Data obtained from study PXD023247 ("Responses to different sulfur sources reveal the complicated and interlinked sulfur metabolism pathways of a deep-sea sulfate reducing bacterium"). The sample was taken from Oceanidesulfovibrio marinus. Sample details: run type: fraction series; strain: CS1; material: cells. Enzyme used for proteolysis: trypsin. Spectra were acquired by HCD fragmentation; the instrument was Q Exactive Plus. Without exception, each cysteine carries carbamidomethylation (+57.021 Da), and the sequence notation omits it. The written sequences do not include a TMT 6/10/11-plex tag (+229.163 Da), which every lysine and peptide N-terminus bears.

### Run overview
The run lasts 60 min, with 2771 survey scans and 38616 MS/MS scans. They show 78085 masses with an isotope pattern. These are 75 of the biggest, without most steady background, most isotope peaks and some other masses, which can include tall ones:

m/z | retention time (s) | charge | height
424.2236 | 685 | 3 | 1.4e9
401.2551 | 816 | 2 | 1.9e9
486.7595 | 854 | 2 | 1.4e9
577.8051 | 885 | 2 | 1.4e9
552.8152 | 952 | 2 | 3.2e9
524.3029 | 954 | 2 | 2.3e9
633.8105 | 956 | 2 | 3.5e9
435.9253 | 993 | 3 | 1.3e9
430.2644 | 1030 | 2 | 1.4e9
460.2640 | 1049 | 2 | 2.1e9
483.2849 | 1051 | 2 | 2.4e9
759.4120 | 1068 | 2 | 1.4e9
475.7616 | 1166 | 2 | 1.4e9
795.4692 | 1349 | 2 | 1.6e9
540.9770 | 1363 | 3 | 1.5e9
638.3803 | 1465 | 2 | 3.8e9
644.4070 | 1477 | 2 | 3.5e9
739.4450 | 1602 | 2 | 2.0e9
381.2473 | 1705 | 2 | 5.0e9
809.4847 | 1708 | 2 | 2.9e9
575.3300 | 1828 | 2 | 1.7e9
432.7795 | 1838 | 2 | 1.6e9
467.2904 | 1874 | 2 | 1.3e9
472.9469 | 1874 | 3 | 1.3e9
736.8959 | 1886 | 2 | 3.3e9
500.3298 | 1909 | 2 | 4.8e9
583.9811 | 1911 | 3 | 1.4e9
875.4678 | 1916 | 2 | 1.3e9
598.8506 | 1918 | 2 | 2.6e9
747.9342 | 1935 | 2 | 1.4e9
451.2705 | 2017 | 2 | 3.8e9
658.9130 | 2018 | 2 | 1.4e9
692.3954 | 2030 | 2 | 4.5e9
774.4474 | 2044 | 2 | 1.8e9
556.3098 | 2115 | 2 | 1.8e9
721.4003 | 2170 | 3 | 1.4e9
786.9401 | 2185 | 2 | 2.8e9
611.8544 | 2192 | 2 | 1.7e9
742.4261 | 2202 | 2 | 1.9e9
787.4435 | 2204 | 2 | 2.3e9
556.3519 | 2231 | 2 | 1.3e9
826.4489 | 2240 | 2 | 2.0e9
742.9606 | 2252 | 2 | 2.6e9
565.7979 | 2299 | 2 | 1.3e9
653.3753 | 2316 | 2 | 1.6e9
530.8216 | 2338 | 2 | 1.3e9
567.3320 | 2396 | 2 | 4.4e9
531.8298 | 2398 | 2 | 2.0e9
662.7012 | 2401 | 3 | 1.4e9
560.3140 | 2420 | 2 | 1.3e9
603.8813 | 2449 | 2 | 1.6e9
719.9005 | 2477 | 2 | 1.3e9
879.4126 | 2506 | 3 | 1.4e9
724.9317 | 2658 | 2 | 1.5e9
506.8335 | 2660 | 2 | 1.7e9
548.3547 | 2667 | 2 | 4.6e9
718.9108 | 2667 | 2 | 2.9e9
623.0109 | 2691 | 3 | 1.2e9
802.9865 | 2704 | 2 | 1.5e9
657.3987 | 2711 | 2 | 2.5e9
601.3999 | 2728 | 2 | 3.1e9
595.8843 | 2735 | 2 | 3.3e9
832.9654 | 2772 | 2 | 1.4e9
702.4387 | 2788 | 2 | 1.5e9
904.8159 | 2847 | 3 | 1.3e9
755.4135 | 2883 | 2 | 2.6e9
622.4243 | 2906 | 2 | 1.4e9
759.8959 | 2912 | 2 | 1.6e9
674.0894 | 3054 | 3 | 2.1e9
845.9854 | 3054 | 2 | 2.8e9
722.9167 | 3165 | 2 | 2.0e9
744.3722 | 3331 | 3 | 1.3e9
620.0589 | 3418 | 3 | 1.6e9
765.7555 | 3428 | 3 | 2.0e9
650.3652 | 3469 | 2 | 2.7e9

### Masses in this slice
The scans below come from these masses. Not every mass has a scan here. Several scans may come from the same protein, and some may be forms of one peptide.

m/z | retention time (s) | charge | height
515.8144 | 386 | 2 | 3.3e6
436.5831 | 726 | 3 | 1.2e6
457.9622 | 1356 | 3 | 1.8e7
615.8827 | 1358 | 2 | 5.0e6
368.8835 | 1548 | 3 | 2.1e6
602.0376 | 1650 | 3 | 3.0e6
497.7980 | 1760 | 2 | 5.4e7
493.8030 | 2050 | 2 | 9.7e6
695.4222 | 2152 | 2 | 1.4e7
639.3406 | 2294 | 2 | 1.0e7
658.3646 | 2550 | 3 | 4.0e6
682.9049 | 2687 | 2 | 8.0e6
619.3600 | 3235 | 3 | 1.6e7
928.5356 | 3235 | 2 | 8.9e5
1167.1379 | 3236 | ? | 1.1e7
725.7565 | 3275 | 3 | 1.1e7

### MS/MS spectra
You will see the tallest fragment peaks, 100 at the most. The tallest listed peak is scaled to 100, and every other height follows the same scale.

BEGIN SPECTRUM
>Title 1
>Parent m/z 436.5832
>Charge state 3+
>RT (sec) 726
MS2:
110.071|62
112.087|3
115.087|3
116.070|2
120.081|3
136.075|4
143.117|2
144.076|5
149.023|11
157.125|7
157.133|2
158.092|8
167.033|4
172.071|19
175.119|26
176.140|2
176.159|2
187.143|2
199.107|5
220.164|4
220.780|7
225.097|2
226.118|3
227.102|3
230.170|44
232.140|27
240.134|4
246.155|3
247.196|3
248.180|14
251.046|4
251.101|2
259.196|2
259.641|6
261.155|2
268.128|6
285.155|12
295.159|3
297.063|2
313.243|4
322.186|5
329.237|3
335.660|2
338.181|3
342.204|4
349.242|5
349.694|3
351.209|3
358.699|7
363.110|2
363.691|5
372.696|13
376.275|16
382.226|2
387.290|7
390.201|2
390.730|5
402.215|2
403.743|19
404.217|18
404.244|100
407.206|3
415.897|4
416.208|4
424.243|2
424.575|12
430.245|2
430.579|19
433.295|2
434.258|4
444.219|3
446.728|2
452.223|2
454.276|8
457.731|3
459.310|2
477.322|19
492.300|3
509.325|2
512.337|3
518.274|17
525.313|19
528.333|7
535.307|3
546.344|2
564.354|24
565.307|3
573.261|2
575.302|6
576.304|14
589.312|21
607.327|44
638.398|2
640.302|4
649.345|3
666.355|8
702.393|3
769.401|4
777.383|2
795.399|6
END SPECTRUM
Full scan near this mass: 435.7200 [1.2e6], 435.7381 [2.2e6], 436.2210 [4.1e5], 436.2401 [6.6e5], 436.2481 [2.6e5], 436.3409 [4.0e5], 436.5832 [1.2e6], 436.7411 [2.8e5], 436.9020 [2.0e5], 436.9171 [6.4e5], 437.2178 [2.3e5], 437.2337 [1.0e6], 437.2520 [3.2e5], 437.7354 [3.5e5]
Plausible peptides:
#1 VYDHSTK | 0.99
From: OmpH family outer membrane protein (DQK91_20255, A0A6P1ZAS1)
Peak labels:
110.07,immonium H
607.33,b3
230.17,tag ion
564.35,y3
589.31,b3-H2O
477.32,y2
430.58,parent-H2O(3+)
376.28,y1
372.70,b4(2+)
363.69,b4-H2O(2+)
342.20,y4-H2O(2+)
136.08,immonium Y
416.21,b5(2+)
329.24,b1
492.30,b2
407.21,b5-H2O(2+)
351.21,y4(2+)
457.73,b6-H2O(2+)
546.34,y3-H2O
459.31,y2-H2O

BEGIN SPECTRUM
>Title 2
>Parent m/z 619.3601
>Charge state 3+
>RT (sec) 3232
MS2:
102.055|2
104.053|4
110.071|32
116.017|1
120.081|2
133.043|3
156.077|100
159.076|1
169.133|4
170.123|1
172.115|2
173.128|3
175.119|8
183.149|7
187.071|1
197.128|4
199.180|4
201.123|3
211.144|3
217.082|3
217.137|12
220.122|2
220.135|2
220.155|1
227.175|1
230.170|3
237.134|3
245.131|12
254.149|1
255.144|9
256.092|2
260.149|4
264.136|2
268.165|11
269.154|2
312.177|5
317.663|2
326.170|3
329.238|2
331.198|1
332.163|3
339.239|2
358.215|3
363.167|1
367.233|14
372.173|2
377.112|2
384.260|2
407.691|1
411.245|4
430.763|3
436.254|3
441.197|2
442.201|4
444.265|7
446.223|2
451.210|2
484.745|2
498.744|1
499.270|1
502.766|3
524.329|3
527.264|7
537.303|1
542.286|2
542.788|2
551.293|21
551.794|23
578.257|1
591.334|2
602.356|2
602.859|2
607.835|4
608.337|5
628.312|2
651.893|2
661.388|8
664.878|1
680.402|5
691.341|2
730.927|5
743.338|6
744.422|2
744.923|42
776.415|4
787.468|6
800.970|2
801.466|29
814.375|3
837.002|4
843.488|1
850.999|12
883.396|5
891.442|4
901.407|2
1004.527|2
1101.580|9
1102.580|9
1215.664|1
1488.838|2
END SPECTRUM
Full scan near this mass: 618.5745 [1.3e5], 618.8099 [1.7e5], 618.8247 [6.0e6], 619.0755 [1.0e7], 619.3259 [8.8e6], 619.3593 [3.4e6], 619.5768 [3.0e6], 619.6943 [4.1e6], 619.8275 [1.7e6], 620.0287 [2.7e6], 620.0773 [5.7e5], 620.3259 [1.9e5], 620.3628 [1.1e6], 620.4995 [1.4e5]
Plausible peptides:
#1 VDFIRPVFVGELVH | 0.99
From: Acyl-CoA thioesterase (DQK91_03165, A0A6P1ZJ13)
Peak labels:
156.08,y1
744.92,b11(2+)
110.07,immonium H
801.47,b12(2+)
851.00,b13(2+)
255.14,y2
444.27,b2
680.40,b10(2+)
169.13,int PV-CO
197.13,int PV
230.17,tag ion
430.76,b5(2+)
237.13,y2-H2O
329.24,b1
602.86,b8(2+) 13C
120.08,immonium F
602.36,b8(2+)
1488.84,b11
651.89,b9(2+)
102.06,immonium E
591.33,b3
843.49,b5-NH3
187.07,int GE
159.08,int GE-CO

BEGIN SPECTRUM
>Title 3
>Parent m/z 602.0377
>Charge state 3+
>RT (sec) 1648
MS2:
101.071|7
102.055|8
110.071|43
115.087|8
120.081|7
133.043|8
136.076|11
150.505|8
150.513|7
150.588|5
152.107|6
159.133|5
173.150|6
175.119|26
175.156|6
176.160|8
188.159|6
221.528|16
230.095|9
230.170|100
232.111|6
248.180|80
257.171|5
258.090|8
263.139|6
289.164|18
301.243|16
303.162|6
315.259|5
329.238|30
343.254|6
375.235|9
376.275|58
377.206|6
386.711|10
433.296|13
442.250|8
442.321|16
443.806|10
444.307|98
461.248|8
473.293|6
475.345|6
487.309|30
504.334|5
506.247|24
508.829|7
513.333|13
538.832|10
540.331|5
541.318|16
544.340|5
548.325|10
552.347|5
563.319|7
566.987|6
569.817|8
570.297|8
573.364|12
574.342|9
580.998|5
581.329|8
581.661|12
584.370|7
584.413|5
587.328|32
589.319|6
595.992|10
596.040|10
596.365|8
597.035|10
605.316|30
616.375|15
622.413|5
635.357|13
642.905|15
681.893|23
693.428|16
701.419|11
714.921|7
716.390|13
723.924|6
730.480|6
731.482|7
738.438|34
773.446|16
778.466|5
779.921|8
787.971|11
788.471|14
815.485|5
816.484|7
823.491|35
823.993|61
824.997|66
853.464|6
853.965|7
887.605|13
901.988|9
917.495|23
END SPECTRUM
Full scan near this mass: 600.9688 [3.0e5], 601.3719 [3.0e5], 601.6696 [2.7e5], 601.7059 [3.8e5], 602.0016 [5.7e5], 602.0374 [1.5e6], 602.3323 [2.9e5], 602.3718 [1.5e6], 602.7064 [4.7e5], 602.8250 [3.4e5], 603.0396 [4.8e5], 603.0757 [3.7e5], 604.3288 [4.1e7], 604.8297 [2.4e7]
Plausible peptides:
#1 VLMQSEPGKK | 0.99
From: OmpH family outer membrane protein (DQK91_20255, A0A6P1ZAS1)
Peak labels:
230.17,tag ion
444.31,y4(2+)
376.28,y1
738.44,y9(2+)
329.24,b1
681.89,y8(2+)
917.50,b6
442.32,b2
301.24,a1
616.38,y7(2+)
887.61,y4
573.36,b3
701.42,b4
596.04,parent-H2O(3+)
102.06,immonium E
596.37,parent-NH3(3+)
101.07,immonium Q
508.83,y5(2+)
714.92,b9(2+)
552.35,y6(2+)

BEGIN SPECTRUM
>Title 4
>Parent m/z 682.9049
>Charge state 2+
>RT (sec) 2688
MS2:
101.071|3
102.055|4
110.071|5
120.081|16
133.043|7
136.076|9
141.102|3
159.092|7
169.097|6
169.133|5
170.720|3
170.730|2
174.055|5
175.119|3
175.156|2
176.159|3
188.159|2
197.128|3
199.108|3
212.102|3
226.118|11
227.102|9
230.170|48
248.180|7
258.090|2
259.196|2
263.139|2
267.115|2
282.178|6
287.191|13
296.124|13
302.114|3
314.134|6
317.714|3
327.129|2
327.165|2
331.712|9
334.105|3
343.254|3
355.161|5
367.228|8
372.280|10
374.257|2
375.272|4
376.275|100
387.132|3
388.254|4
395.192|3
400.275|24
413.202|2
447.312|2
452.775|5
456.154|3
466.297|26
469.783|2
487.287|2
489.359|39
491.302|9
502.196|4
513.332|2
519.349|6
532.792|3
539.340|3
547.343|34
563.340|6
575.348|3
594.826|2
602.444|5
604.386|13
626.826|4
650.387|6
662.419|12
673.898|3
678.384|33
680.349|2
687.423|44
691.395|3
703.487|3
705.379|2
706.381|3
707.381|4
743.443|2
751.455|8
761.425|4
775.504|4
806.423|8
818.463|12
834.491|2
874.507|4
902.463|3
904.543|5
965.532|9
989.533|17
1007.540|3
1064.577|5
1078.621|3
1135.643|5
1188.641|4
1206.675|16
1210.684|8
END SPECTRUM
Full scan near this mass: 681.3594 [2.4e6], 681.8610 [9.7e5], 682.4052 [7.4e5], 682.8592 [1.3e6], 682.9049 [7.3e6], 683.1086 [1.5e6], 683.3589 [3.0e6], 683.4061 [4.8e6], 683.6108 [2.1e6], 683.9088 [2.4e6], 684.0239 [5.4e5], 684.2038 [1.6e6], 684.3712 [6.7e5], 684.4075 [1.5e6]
Plausible peptides:
#1 GLFMPVDK | 0.98
From: DUF47 family protein (DQK91_16095, A0A6P1ZH52)
Peak labels:
376.28,y1
230.17,tag ion
687.42,y4
547.34,b3
678.38,b4
400.28,b2
989.53,b7
120.08,immonium F
287.19,b1
818.46,y5
372.28,a2
491.30,y2
965.53,y6
650.39,a4
519.35,a3
169.13,int PV-CO
874.51,b6
197.13,int PV
1078.62,y7
673.90,parent-H2O(2+)
259.20,a1

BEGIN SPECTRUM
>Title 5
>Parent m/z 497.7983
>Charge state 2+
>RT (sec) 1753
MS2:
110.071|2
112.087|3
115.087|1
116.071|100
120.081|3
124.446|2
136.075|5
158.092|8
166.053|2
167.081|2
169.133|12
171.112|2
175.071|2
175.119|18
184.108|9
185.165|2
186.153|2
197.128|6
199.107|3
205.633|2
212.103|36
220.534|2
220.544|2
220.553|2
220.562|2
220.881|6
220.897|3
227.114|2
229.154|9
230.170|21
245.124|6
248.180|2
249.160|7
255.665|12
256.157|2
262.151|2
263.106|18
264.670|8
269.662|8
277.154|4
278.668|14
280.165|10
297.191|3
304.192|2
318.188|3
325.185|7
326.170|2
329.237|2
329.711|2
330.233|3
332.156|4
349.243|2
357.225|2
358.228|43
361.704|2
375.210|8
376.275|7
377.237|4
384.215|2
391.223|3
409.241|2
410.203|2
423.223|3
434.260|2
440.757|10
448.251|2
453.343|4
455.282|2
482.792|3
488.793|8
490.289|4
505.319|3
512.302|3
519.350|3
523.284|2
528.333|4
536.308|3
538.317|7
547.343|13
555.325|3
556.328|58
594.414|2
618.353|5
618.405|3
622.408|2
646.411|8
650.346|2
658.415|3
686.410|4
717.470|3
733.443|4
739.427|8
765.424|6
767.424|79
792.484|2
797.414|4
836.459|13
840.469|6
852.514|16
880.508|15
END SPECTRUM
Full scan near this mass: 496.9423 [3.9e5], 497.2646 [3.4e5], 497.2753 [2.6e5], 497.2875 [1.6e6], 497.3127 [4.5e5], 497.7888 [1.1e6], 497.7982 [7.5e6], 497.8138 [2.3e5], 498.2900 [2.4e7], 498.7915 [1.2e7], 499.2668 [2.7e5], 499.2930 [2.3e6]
Plausible peptides:
#1 FGIVSSR | 0.70
From: DUF47 family protein (DQK91_16095, A0A6P1ZH52), if the peptide is right
Peak labels:
230.17,tag ion
175.12,y1
547.34,b3
488.79,parent-H2O(2+)
646.41,b4
158.09,y1-NH3
245.12,y2-NH3
618.35,y6
332.16,y3-NH3
733.44,b5
377.24,b1
120.08,immonium F
112.09,immonium R-NH3
519.35,a3
434.26,b2
262.15,y2
349.24,a1
448.25,y4

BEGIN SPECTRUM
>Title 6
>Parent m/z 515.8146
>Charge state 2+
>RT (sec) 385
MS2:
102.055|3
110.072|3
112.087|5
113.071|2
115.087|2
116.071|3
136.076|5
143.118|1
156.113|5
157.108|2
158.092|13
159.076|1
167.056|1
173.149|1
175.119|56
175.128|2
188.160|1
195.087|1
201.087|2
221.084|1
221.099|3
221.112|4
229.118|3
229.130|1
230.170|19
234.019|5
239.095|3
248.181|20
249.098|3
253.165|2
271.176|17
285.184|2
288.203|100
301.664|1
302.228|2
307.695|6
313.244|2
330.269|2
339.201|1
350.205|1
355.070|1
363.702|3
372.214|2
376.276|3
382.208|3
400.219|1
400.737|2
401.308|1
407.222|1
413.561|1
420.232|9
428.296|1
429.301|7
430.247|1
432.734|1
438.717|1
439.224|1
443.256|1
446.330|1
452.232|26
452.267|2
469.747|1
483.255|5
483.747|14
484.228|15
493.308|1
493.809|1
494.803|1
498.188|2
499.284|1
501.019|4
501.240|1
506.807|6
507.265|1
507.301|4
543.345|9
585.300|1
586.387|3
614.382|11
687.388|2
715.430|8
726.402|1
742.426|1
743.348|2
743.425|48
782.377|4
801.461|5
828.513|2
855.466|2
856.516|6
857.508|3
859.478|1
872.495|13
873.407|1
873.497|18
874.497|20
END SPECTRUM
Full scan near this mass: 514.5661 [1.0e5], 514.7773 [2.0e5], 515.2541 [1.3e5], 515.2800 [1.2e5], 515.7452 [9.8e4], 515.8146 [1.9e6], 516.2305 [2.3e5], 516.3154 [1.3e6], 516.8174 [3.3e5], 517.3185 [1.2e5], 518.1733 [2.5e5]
Plausible peptides: unknown

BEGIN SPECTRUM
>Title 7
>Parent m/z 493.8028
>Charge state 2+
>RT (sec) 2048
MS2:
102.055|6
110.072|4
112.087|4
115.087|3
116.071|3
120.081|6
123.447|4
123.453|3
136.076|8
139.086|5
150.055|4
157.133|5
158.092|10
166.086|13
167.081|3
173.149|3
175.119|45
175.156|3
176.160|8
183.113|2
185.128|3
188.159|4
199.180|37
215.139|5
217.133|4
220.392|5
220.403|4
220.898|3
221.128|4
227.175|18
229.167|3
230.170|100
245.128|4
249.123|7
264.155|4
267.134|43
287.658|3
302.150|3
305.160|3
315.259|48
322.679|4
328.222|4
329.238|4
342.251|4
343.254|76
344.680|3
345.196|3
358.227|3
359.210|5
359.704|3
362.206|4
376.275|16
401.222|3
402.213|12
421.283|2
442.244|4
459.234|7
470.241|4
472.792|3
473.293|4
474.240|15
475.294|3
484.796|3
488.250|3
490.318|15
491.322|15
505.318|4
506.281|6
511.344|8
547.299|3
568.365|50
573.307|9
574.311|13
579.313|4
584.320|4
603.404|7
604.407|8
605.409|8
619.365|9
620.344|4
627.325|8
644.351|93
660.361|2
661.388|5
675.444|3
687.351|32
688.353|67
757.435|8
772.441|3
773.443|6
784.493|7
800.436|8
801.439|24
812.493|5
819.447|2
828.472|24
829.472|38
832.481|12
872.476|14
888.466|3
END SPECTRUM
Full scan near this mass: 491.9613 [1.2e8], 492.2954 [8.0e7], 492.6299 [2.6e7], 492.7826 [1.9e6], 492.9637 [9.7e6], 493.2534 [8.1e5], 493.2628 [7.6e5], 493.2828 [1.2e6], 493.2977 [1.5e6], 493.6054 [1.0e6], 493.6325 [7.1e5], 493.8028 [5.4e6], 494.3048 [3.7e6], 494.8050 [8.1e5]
Plausible peptides:
#1 LPAGPFR | 0.65
From: FAD-dependent monooxygenase (DQK91_21200, A0A6P1Z9W1), if the peptide is right
Peak labels:
230.17,tag ion
644.35,y6
343.25,b1
568.37,b4
315.26,a1
175.12,y1
402.21,y3-NH3
158.09,y1-NH3
627.33,y6-NH3
511.34,b3
784.49,a6
459.23,y4-NH3
120.08,immonium F
812.49,b6
112.09,immonium R-NH3
322.68,y6(2+)
470.24,int PAGPF
305.16,y2-NH3
484.80,parent-H2O(2+)
547.30,y5
302.15,int GPF

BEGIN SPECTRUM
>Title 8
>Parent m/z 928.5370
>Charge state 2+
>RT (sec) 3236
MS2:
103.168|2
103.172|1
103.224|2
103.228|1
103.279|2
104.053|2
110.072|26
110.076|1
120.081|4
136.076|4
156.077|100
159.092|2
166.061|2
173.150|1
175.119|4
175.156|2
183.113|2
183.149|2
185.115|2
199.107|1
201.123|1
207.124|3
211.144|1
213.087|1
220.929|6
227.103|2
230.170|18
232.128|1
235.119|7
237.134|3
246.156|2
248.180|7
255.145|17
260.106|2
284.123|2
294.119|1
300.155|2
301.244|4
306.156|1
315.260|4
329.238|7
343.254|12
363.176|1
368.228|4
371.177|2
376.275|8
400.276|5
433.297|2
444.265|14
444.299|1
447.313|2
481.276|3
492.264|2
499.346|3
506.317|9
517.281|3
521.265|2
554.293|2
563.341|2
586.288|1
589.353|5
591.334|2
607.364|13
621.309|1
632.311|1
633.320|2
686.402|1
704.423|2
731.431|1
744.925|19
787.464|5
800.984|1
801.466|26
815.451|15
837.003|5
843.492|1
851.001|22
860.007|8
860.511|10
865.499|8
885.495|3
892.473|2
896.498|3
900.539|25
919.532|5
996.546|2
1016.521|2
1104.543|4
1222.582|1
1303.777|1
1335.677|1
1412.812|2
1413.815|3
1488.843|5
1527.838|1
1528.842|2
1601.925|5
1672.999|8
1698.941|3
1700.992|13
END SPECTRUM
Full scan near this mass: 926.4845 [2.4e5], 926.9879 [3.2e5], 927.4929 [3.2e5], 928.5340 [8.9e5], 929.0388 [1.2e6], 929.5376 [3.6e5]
The same neutral mass as scan 2, at another charge and at about the same time. Shared peaks include that scan's b2, b3, b11, b11(2+), b12(2+), b13(2+), y1 and y2.
Plausible peptides:
#1 VDFIRPVFVGELVH | 0.99
From: Acyl-CoA thioesterase (DQK91_03165, A0A6P1ZJ13)
Peak labels:
156.08,y1
110.07,immonium H
801.47,b12(2+)
851.00,b13(2+)
744.93,b11(2+)
230.17,tag ion
255.15,y2
444.27,b2
1700.99,b13
860.51,b5
1673.00,a13
329.24,b1
1488.84,b11
919.53,parent-H2O(2+)
1601.93,b12
301.24,a1
120.08,immonium F
368.23,y3
1413.82,y12 13C
237.13,y2-H2O
1412.81,y12
554.29,y5
1528.84,y13 13C
300.16,int GEL
563.34,a3
996.55,y9
591.33,b3
704.42,b4
843.49,b5-NH3
1527.84,y13
686.40,b4-H2O

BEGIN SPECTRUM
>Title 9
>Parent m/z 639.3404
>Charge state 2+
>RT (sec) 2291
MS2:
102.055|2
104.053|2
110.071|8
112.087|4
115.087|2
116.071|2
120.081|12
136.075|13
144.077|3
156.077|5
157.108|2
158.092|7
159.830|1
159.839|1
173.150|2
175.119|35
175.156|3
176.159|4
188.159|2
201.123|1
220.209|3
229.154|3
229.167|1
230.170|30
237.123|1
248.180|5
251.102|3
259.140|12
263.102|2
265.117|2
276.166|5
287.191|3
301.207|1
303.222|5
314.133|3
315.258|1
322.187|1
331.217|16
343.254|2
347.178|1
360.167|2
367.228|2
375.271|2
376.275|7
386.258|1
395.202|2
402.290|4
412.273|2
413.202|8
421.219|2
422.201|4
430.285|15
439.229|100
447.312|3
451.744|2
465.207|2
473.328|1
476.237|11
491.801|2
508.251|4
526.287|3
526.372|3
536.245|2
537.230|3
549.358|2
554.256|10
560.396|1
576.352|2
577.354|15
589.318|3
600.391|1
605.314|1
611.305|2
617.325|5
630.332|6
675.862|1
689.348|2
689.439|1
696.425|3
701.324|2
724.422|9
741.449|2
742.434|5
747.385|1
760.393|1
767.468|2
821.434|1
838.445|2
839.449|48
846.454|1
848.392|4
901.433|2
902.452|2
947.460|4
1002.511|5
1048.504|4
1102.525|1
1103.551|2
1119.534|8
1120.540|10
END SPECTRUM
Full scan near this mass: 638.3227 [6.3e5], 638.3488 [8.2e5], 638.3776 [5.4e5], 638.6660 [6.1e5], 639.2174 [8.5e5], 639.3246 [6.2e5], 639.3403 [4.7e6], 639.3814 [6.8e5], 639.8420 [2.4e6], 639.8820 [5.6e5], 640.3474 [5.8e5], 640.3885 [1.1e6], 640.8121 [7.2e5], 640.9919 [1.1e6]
Plausible peptides:
#1 TVFFN(+0.98)YTR | 0.99
From: DUF47 family protein (DQK91_16095, A0A6P1ZH52)
Peak labels:
439.23,y3
839.45,b5
175.12,y1
230.17,tag ion
331.22,b1
577.35,b3
430.29,b2
136.08,immonium Y
259.14,y2-NH3
120.08,immonium F
554.26,y4
724.42,b4
158.09,y1-NH3
630.33,parent-H2O(2+)
1002.51,b6
276.17,y2
303.22,a1
402.29,a2
848.39,y6
947.46,y7
422.20,y3-NH3
112.09,immonium R-NH3
537.23,y4-NH3
696.43,a4
536.25,y4-H2O
421.22,y3-H2O
1103.55,b7
701.32,y5
549.36,a3
265.12,int YT
263.10,int FN(+0.98)
412.27,b2-H2O
157.11,y1-H2O
237.12,int YT-CO
821.43,b5-H2O

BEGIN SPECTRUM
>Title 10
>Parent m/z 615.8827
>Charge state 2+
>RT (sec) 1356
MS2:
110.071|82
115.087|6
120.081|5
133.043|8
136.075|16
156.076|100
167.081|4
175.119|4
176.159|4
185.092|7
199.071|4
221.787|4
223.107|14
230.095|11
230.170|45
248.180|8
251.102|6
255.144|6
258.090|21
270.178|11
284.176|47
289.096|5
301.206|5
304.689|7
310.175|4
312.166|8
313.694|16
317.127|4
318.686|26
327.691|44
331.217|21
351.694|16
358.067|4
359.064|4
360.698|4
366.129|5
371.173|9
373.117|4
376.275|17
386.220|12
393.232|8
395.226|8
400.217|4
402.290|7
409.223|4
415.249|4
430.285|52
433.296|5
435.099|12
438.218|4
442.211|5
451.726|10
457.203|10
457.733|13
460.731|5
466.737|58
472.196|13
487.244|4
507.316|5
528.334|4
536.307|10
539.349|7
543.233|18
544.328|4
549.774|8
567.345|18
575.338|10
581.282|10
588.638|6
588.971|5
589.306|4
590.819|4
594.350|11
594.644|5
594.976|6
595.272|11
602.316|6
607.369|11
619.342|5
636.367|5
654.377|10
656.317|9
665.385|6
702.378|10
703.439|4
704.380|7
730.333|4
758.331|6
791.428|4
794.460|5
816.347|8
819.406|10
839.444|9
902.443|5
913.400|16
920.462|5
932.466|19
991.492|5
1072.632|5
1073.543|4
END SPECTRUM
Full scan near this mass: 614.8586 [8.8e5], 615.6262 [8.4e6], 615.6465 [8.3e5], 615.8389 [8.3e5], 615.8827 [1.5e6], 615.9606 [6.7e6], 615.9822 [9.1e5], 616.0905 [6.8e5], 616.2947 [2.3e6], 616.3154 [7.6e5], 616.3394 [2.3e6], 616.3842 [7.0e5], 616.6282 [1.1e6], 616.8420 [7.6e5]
Plausible peptides:
#1 ANLNGVGK | 0.30
From: Acyl-CoA thioesterase (DQK91_03165, A0A6P1ZJ13), if the peptide is right
Peak labels:
230.17,tag ion
376.28,y1
607.37,parent-NH3(2+)
433.30,y2
301.21,b1
528.33,b3
415.25,b2

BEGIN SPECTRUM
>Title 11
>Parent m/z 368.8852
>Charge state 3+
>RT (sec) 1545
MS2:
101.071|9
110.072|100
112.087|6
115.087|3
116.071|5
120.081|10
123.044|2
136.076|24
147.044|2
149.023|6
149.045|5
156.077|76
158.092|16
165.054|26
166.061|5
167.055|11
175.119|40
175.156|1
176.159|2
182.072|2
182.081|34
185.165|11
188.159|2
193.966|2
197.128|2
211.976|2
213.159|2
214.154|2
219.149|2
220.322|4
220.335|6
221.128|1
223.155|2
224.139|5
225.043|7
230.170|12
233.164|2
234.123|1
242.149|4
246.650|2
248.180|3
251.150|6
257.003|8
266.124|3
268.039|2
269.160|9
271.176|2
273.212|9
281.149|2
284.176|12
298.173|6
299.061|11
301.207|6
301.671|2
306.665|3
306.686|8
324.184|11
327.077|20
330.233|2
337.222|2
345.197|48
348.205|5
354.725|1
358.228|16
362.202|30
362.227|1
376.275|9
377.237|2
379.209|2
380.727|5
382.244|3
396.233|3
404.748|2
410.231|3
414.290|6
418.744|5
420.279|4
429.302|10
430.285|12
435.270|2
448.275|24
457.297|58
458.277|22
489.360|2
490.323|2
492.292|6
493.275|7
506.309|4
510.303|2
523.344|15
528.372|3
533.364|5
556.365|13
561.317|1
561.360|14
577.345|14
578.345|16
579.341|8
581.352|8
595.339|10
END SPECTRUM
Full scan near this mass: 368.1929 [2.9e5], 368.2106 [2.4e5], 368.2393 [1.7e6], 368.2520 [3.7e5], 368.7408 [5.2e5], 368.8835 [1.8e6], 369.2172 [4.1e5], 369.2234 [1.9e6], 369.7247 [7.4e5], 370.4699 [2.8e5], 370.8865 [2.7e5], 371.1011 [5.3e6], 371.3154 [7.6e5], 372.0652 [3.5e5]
Plausible peptides:
#1 DIHQLIH | 0.99
From: DUF47 family protein (DQK91_16095, A0A6P1ZH52)
Peak labels:
110.07,immonium H
156.08,y1
345.20,b1
362.20,b4(2+)
458.28,b2
430.29,a2
230.17,tag ion
324.18,y5(2+)
595.34,b3
101.07,immonium Q
269.16,y2
493.28,y4-NH3
298.17,b3(2+)
492.29,y4-H2O
251.15,y2-H2O
380.73,y6(2+)
418.74,b5(2+)
410.23,b5-NH3(2+)
382.24,y3
379.21,int IHQ
510.30,y4

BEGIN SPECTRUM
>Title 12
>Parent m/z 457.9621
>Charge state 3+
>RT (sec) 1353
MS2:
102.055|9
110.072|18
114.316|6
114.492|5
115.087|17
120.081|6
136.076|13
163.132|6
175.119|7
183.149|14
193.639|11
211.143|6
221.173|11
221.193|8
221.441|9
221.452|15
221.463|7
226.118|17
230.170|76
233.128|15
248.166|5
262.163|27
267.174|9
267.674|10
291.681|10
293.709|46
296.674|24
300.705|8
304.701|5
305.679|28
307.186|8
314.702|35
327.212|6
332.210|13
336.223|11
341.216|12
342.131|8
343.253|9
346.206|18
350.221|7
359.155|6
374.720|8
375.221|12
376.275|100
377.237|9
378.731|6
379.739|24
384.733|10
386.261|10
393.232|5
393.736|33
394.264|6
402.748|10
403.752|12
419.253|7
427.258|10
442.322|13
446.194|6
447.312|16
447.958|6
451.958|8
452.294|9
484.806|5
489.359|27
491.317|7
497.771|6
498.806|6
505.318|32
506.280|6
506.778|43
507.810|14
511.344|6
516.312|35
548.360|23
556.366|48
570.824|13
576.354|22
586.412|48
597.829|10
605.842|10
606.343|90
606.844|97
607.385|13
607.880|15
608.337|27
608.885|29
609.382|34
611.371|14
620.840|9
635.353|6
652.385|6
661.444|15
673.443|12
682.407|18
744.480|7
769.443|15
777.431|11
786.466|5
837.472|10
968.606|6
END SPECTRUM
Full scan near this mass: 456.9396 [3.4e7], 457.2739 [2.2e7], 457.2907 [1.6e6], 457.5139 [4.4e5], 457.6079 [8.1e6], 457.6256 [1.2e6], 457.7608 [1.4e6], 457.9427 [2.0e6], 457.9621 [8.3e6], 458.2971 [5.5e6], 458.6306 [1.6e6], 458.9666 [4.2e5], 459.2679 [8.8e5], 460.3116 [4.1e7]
Plausible peptides:
#1 RLEASPIK | 0.99
From: Glycosyltransferase family 4 protein (E8L03_00615, A0ABX6NBQ6)
Peak labels:
376.28,y1
230.17,tag ion
586.41,y3
293.71,y3(2+)
314.70,b3(2+)
393.74,b5(2+)
489.36,y2
682.41,b4-NH3
769.44,b5-NH3
611.37,b3-NH3
673.44,y4
341.22,b4-H2O(2+)
193.64,b1(2+)
384.73,b5-H2O(2+)
102.06,immonium E
452.29,parent-H2O(3+) 13C
451.96,parent-H2O(3+)
350.22,b4(2+)
744.48,y5
498.81,b7(2+)
786.47,b5
484.81,y7-H2O(2+)

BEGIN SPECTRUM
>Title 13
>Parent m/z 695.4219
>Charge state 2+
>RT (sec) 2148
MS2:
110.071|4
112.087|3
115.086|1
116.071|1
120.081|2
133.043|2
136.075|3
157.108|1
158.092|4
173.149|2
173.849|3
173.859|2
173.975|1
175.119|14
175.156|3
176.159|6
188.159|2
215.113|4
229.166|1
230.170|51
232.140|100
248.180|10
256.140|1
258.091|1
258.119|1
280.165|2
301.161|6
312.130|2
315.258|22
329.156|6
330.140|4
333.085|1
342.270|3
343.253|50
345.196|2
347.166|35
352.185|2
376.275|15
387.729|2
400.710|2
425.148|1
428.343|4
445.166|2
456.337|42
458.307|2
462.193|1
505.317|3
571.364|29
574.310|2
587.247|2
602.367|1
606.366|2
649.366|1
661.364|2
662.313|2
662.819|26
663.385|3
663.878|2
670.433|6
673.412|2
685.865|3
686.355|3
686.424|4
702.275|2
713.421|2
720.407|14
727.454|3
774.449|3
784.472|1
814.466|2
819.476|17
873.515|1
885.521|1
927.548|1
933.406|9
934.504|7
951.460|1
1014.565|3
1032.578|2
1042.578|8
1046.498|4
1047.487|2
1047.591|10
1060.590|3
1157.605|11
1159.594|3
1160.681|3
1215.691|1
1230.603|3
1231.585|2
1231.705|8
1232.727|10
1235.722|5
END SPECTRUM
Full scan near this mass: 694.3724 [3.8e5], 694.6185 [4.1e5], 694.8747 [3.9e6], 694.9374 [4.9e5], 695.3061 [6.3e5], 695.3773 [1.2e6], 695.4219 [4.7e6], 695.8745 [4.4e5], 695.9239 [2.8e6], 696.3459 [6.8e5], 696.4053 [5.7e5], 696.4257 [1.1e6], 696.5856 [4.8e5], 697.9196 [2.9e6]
Plausible peptides:
#1 ILDVGGTEK | 0.99
From: Class I SAM-dependent methyltransferase (DQK91_10300, A0A6P1ZJ54)
Peak labels:
230.17,tag ion
343.25,b1
456.34,b2
571.36,b3
315.26,a1
819.48,y6
376.28,y1
720.41,y5
1047.59,y8
934.50,y7
670.43,b4
428.34,a2
663.39,y4
505.32,y2
727.45,b5
1014.57,b8
606.37,y3
885.52,b7
784.47,b6

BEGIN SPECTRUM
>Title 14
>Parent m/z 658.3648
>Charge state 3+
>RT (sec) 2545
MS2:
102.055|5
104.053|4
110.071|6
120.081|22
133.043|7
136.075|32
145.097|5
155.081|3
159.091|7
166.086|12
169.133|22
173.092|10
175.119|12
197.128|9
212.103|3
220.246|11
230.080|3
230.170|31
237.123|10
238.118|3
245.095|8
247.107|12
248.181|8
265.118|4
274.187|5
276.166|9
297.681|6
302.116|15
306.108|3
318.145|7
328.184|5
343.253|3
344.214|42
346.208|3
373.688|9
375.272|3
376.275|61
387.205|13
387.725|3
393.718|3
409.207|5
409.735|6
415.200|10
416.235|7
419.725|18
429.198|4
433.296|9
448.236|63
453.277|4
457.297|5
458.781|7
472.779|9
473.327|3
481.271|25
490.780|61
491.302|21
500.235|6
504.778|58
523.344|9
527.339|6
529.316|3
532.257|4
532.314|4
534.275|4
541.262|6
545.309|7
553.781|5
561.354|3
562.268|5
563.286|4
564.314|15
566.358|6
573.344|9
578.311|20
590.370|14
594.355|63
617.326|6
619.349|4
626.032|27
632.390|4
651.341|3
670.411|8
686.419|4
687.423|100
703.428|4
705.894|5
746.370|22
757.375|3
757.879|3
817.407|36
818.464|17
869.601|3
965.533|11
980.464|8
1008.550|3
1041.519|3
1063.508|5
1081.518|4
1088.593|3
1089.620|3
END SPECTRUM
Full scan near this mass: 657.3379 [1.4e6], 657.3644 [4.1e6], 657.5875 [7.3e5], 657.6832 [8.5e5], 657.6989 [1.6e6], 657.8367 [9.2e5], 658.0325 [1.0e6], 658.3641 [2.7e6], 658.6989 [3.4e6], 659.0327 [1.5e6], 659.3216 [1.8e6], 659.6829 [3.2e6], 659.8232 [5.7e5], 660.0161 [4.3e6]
Compared with scan 4, this peptide measures about 608.28 Da heavier. Recurring here: that scan's y1, y2, y4, y5 and y6. Shifted by that mass: that scan's b2 to 1008.55 (b7 here).
Plausible peptides:
#1 NHLPM(+15.99)GLFMPVDK | 0.99
From: DUF47 family protein (DQK91_16095, A0A6P1ZH52)
Peak labels:
687.42,y4
448.24,b6(2+)
594.36,b3
376.28,y1
504.78,b7(2+)
344.21,b1
230.17,tag ion
481.27,b2
120.08,immonium F
169.13,int PV-CO
491.30,y2
578.31,b8(2+)
419.73,b5(2+)
818.46,y5
302.12,int PM(+15.99)G
590.37,y3
965.53,y6
415.20,int LPM(+15.99)G
197.13,int PV
573.34,y3-NH3
245.10,int PM(+15.99)
409.74,y5(2+)
297.68,b3(2+)
566.36,a3
110.07,immonium H
562.27,int PM(+15.99)GLF
104.05,immonium M
453.28,a2
1008.55,b7
346.21,b4(2+)

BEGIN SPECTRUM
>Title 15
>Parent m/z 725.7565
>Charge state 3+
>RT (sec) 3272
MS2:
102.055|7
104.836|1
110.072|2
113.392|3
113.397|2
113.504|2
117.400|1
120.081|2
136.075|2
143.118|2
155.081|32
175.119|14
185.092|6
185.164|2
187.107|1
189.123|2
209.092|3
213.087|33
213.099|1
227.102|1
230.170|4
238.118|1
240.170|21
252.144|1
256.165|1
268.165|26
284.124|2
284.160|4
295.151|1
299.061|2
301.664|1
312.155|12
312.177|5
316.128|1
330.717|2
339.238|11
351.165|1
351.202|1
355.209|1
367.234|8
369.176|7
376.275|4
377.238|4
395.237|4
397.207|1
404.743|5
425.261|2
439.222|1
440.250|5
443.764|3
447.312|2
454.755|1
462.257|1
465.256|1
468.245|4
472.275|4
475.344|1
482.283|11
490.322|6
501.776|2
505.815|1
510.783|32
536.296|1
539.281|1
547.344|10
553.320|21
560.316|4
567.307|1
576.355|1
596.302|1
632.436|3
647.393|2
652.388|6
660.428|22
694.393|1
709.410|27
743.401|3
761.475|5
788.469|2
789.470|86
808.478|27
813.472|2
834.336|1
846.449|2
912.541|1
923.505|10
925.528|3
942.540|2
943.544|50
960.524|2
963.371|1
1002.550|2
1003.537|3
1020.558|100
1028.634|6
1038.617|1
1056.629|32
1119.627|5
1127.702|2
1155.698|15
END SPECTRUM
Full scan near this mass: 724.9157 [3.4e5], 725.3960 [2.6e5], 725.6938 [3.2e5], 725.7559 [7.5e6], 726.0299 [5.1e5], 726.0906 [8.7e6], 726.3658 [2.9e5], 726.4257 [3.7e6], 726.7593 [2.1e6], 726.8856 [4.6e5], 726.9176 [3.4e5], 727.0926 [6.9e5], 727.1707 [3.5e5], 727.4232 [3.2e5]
Plausible peptides:
#1 FLGLEPGLVPDVGVAGIHR | 0.99
From: Nickel pincer cofactor biosynthesis protein LarB (larB, A0ABX6NH54)
Peak labels:
1020.56,y10
789.47,b5
943.54,b7
213.09,int PD
155.08,int PG
1056.63,b8
510.78,y10(2+)
808.48,y8
709.41,y7
268.17,int PGL
660.43,b4
553.32,y5
1155.70,b9
175.12,y1
312.16,int VPD
482.28,y4
547.34,b3
923.51,y9
367.23,int PGLV
102.06,immonium E
369.18,int PDVG
1028.63,a8
185.09,int PD-CO
652.39,y6
490.32,b2
761.48,a5
1119.63,y11
404.74,y8(2+)
312.18,y2
377.24,b1
468.25,int PDVGV
560.32,y11(2+)
230.17,tag ion
1003.54,y10-NH3
209.09,int EP-H2O
925.53,b7-H2O
632.44,a4
110.07,immonium H
284.12,int EPG
1002.55,y10-H2O
120.08,immonium F
1127.70,a9
425.26,y3
501.78,y10-H2O(2+)
355.21,y7(2+)
227.10,int EP
1038.62,b8-H2O
539.28,int PDVGVA
256.17,int VGV
295.15,y2-NH3
397.21,int GLEP
536.30,y5-NH3
462.26,y9(2+)
465.26,y4-NH3

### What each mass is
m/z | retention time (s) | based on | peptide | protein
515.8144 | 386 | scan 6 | unassigned | -
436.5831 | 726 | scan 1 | VYDHSTK | OmpH family outer membrane protein (A0A6P1ZAS1)
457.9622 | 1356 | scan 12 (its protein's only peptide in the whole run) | RLEASPIK | Glycosyltransferase family 4 protein (A0ABX6NBQ6) (rests on one peptide)
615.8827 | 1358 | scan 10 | ANLNGVGK (only a guess) | Acyl-CoA thioesterase (A0A6P1ZJ13), if the peptide is right
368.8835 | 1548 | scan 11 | DIHQLIH | DUF47 family protein (A0A6P1ZH52)
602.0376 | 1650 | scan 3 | VLMQSEPGKK | OmpH family outer membrane protein (A0A6P1ZAS1)
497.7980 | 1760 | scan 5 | FGIVSSR (uncertain) | DUF47 family protein (A0A6P1ZH52), if the peptide is right
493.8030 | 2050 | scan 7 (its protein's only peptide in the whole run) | LPAGPFR (uncertain) | FAD-dependent monooxygenase (A0A6P1Z9W1), if the peptide is right (rests on one peptide)
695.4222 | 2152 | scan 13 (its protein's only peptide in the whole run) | ILDVGGTEK | Class I SAM-dependent methyltransferase (A0A6P1ZJ54) (rests on one peptide)
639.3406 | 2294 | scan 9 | TVFFN(+0.98)YTR | DUF47 family protein (A0A6P1ZH52)
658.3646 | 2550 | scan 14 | NHLPM(+15.99)GLFMPVDK | DUF47 family protein (A0A6P1ZH52)
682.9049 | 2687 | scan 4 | GLFMPVDK | DUF47 family protein (A0A6P1ZH52)
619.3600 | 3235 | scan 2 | VDFIRPVFVGELVH | Acyl-CoA thioesterase (A0A6P1ZJ13)
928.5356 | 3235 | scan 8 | VDFIRPVFVGELVH | Acyl-CoA thioesterase (A0A6P1ZJ13)
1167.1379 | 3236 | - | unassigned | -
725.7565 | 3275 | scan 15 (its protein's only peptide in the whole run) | FLGLEPGLVPDVGVAGIHR | larB (rests on one peptide)

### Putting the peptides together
- Scans 1 and 3: 2 peptides of OmpH family outer membrane protein (DQK91_20255, A0A6P1ZAS1). These scans cover residues 33-42 and 95-101 of its 169 residues.
- Scans 4, 9, 11 and 14: 4 peptides of DUF47 family protein (DQK91_16095, A0A6P1ZH52). These scans cover residues 74-94 and 194-200 of its 225 residues. Scan 5 may belong here too.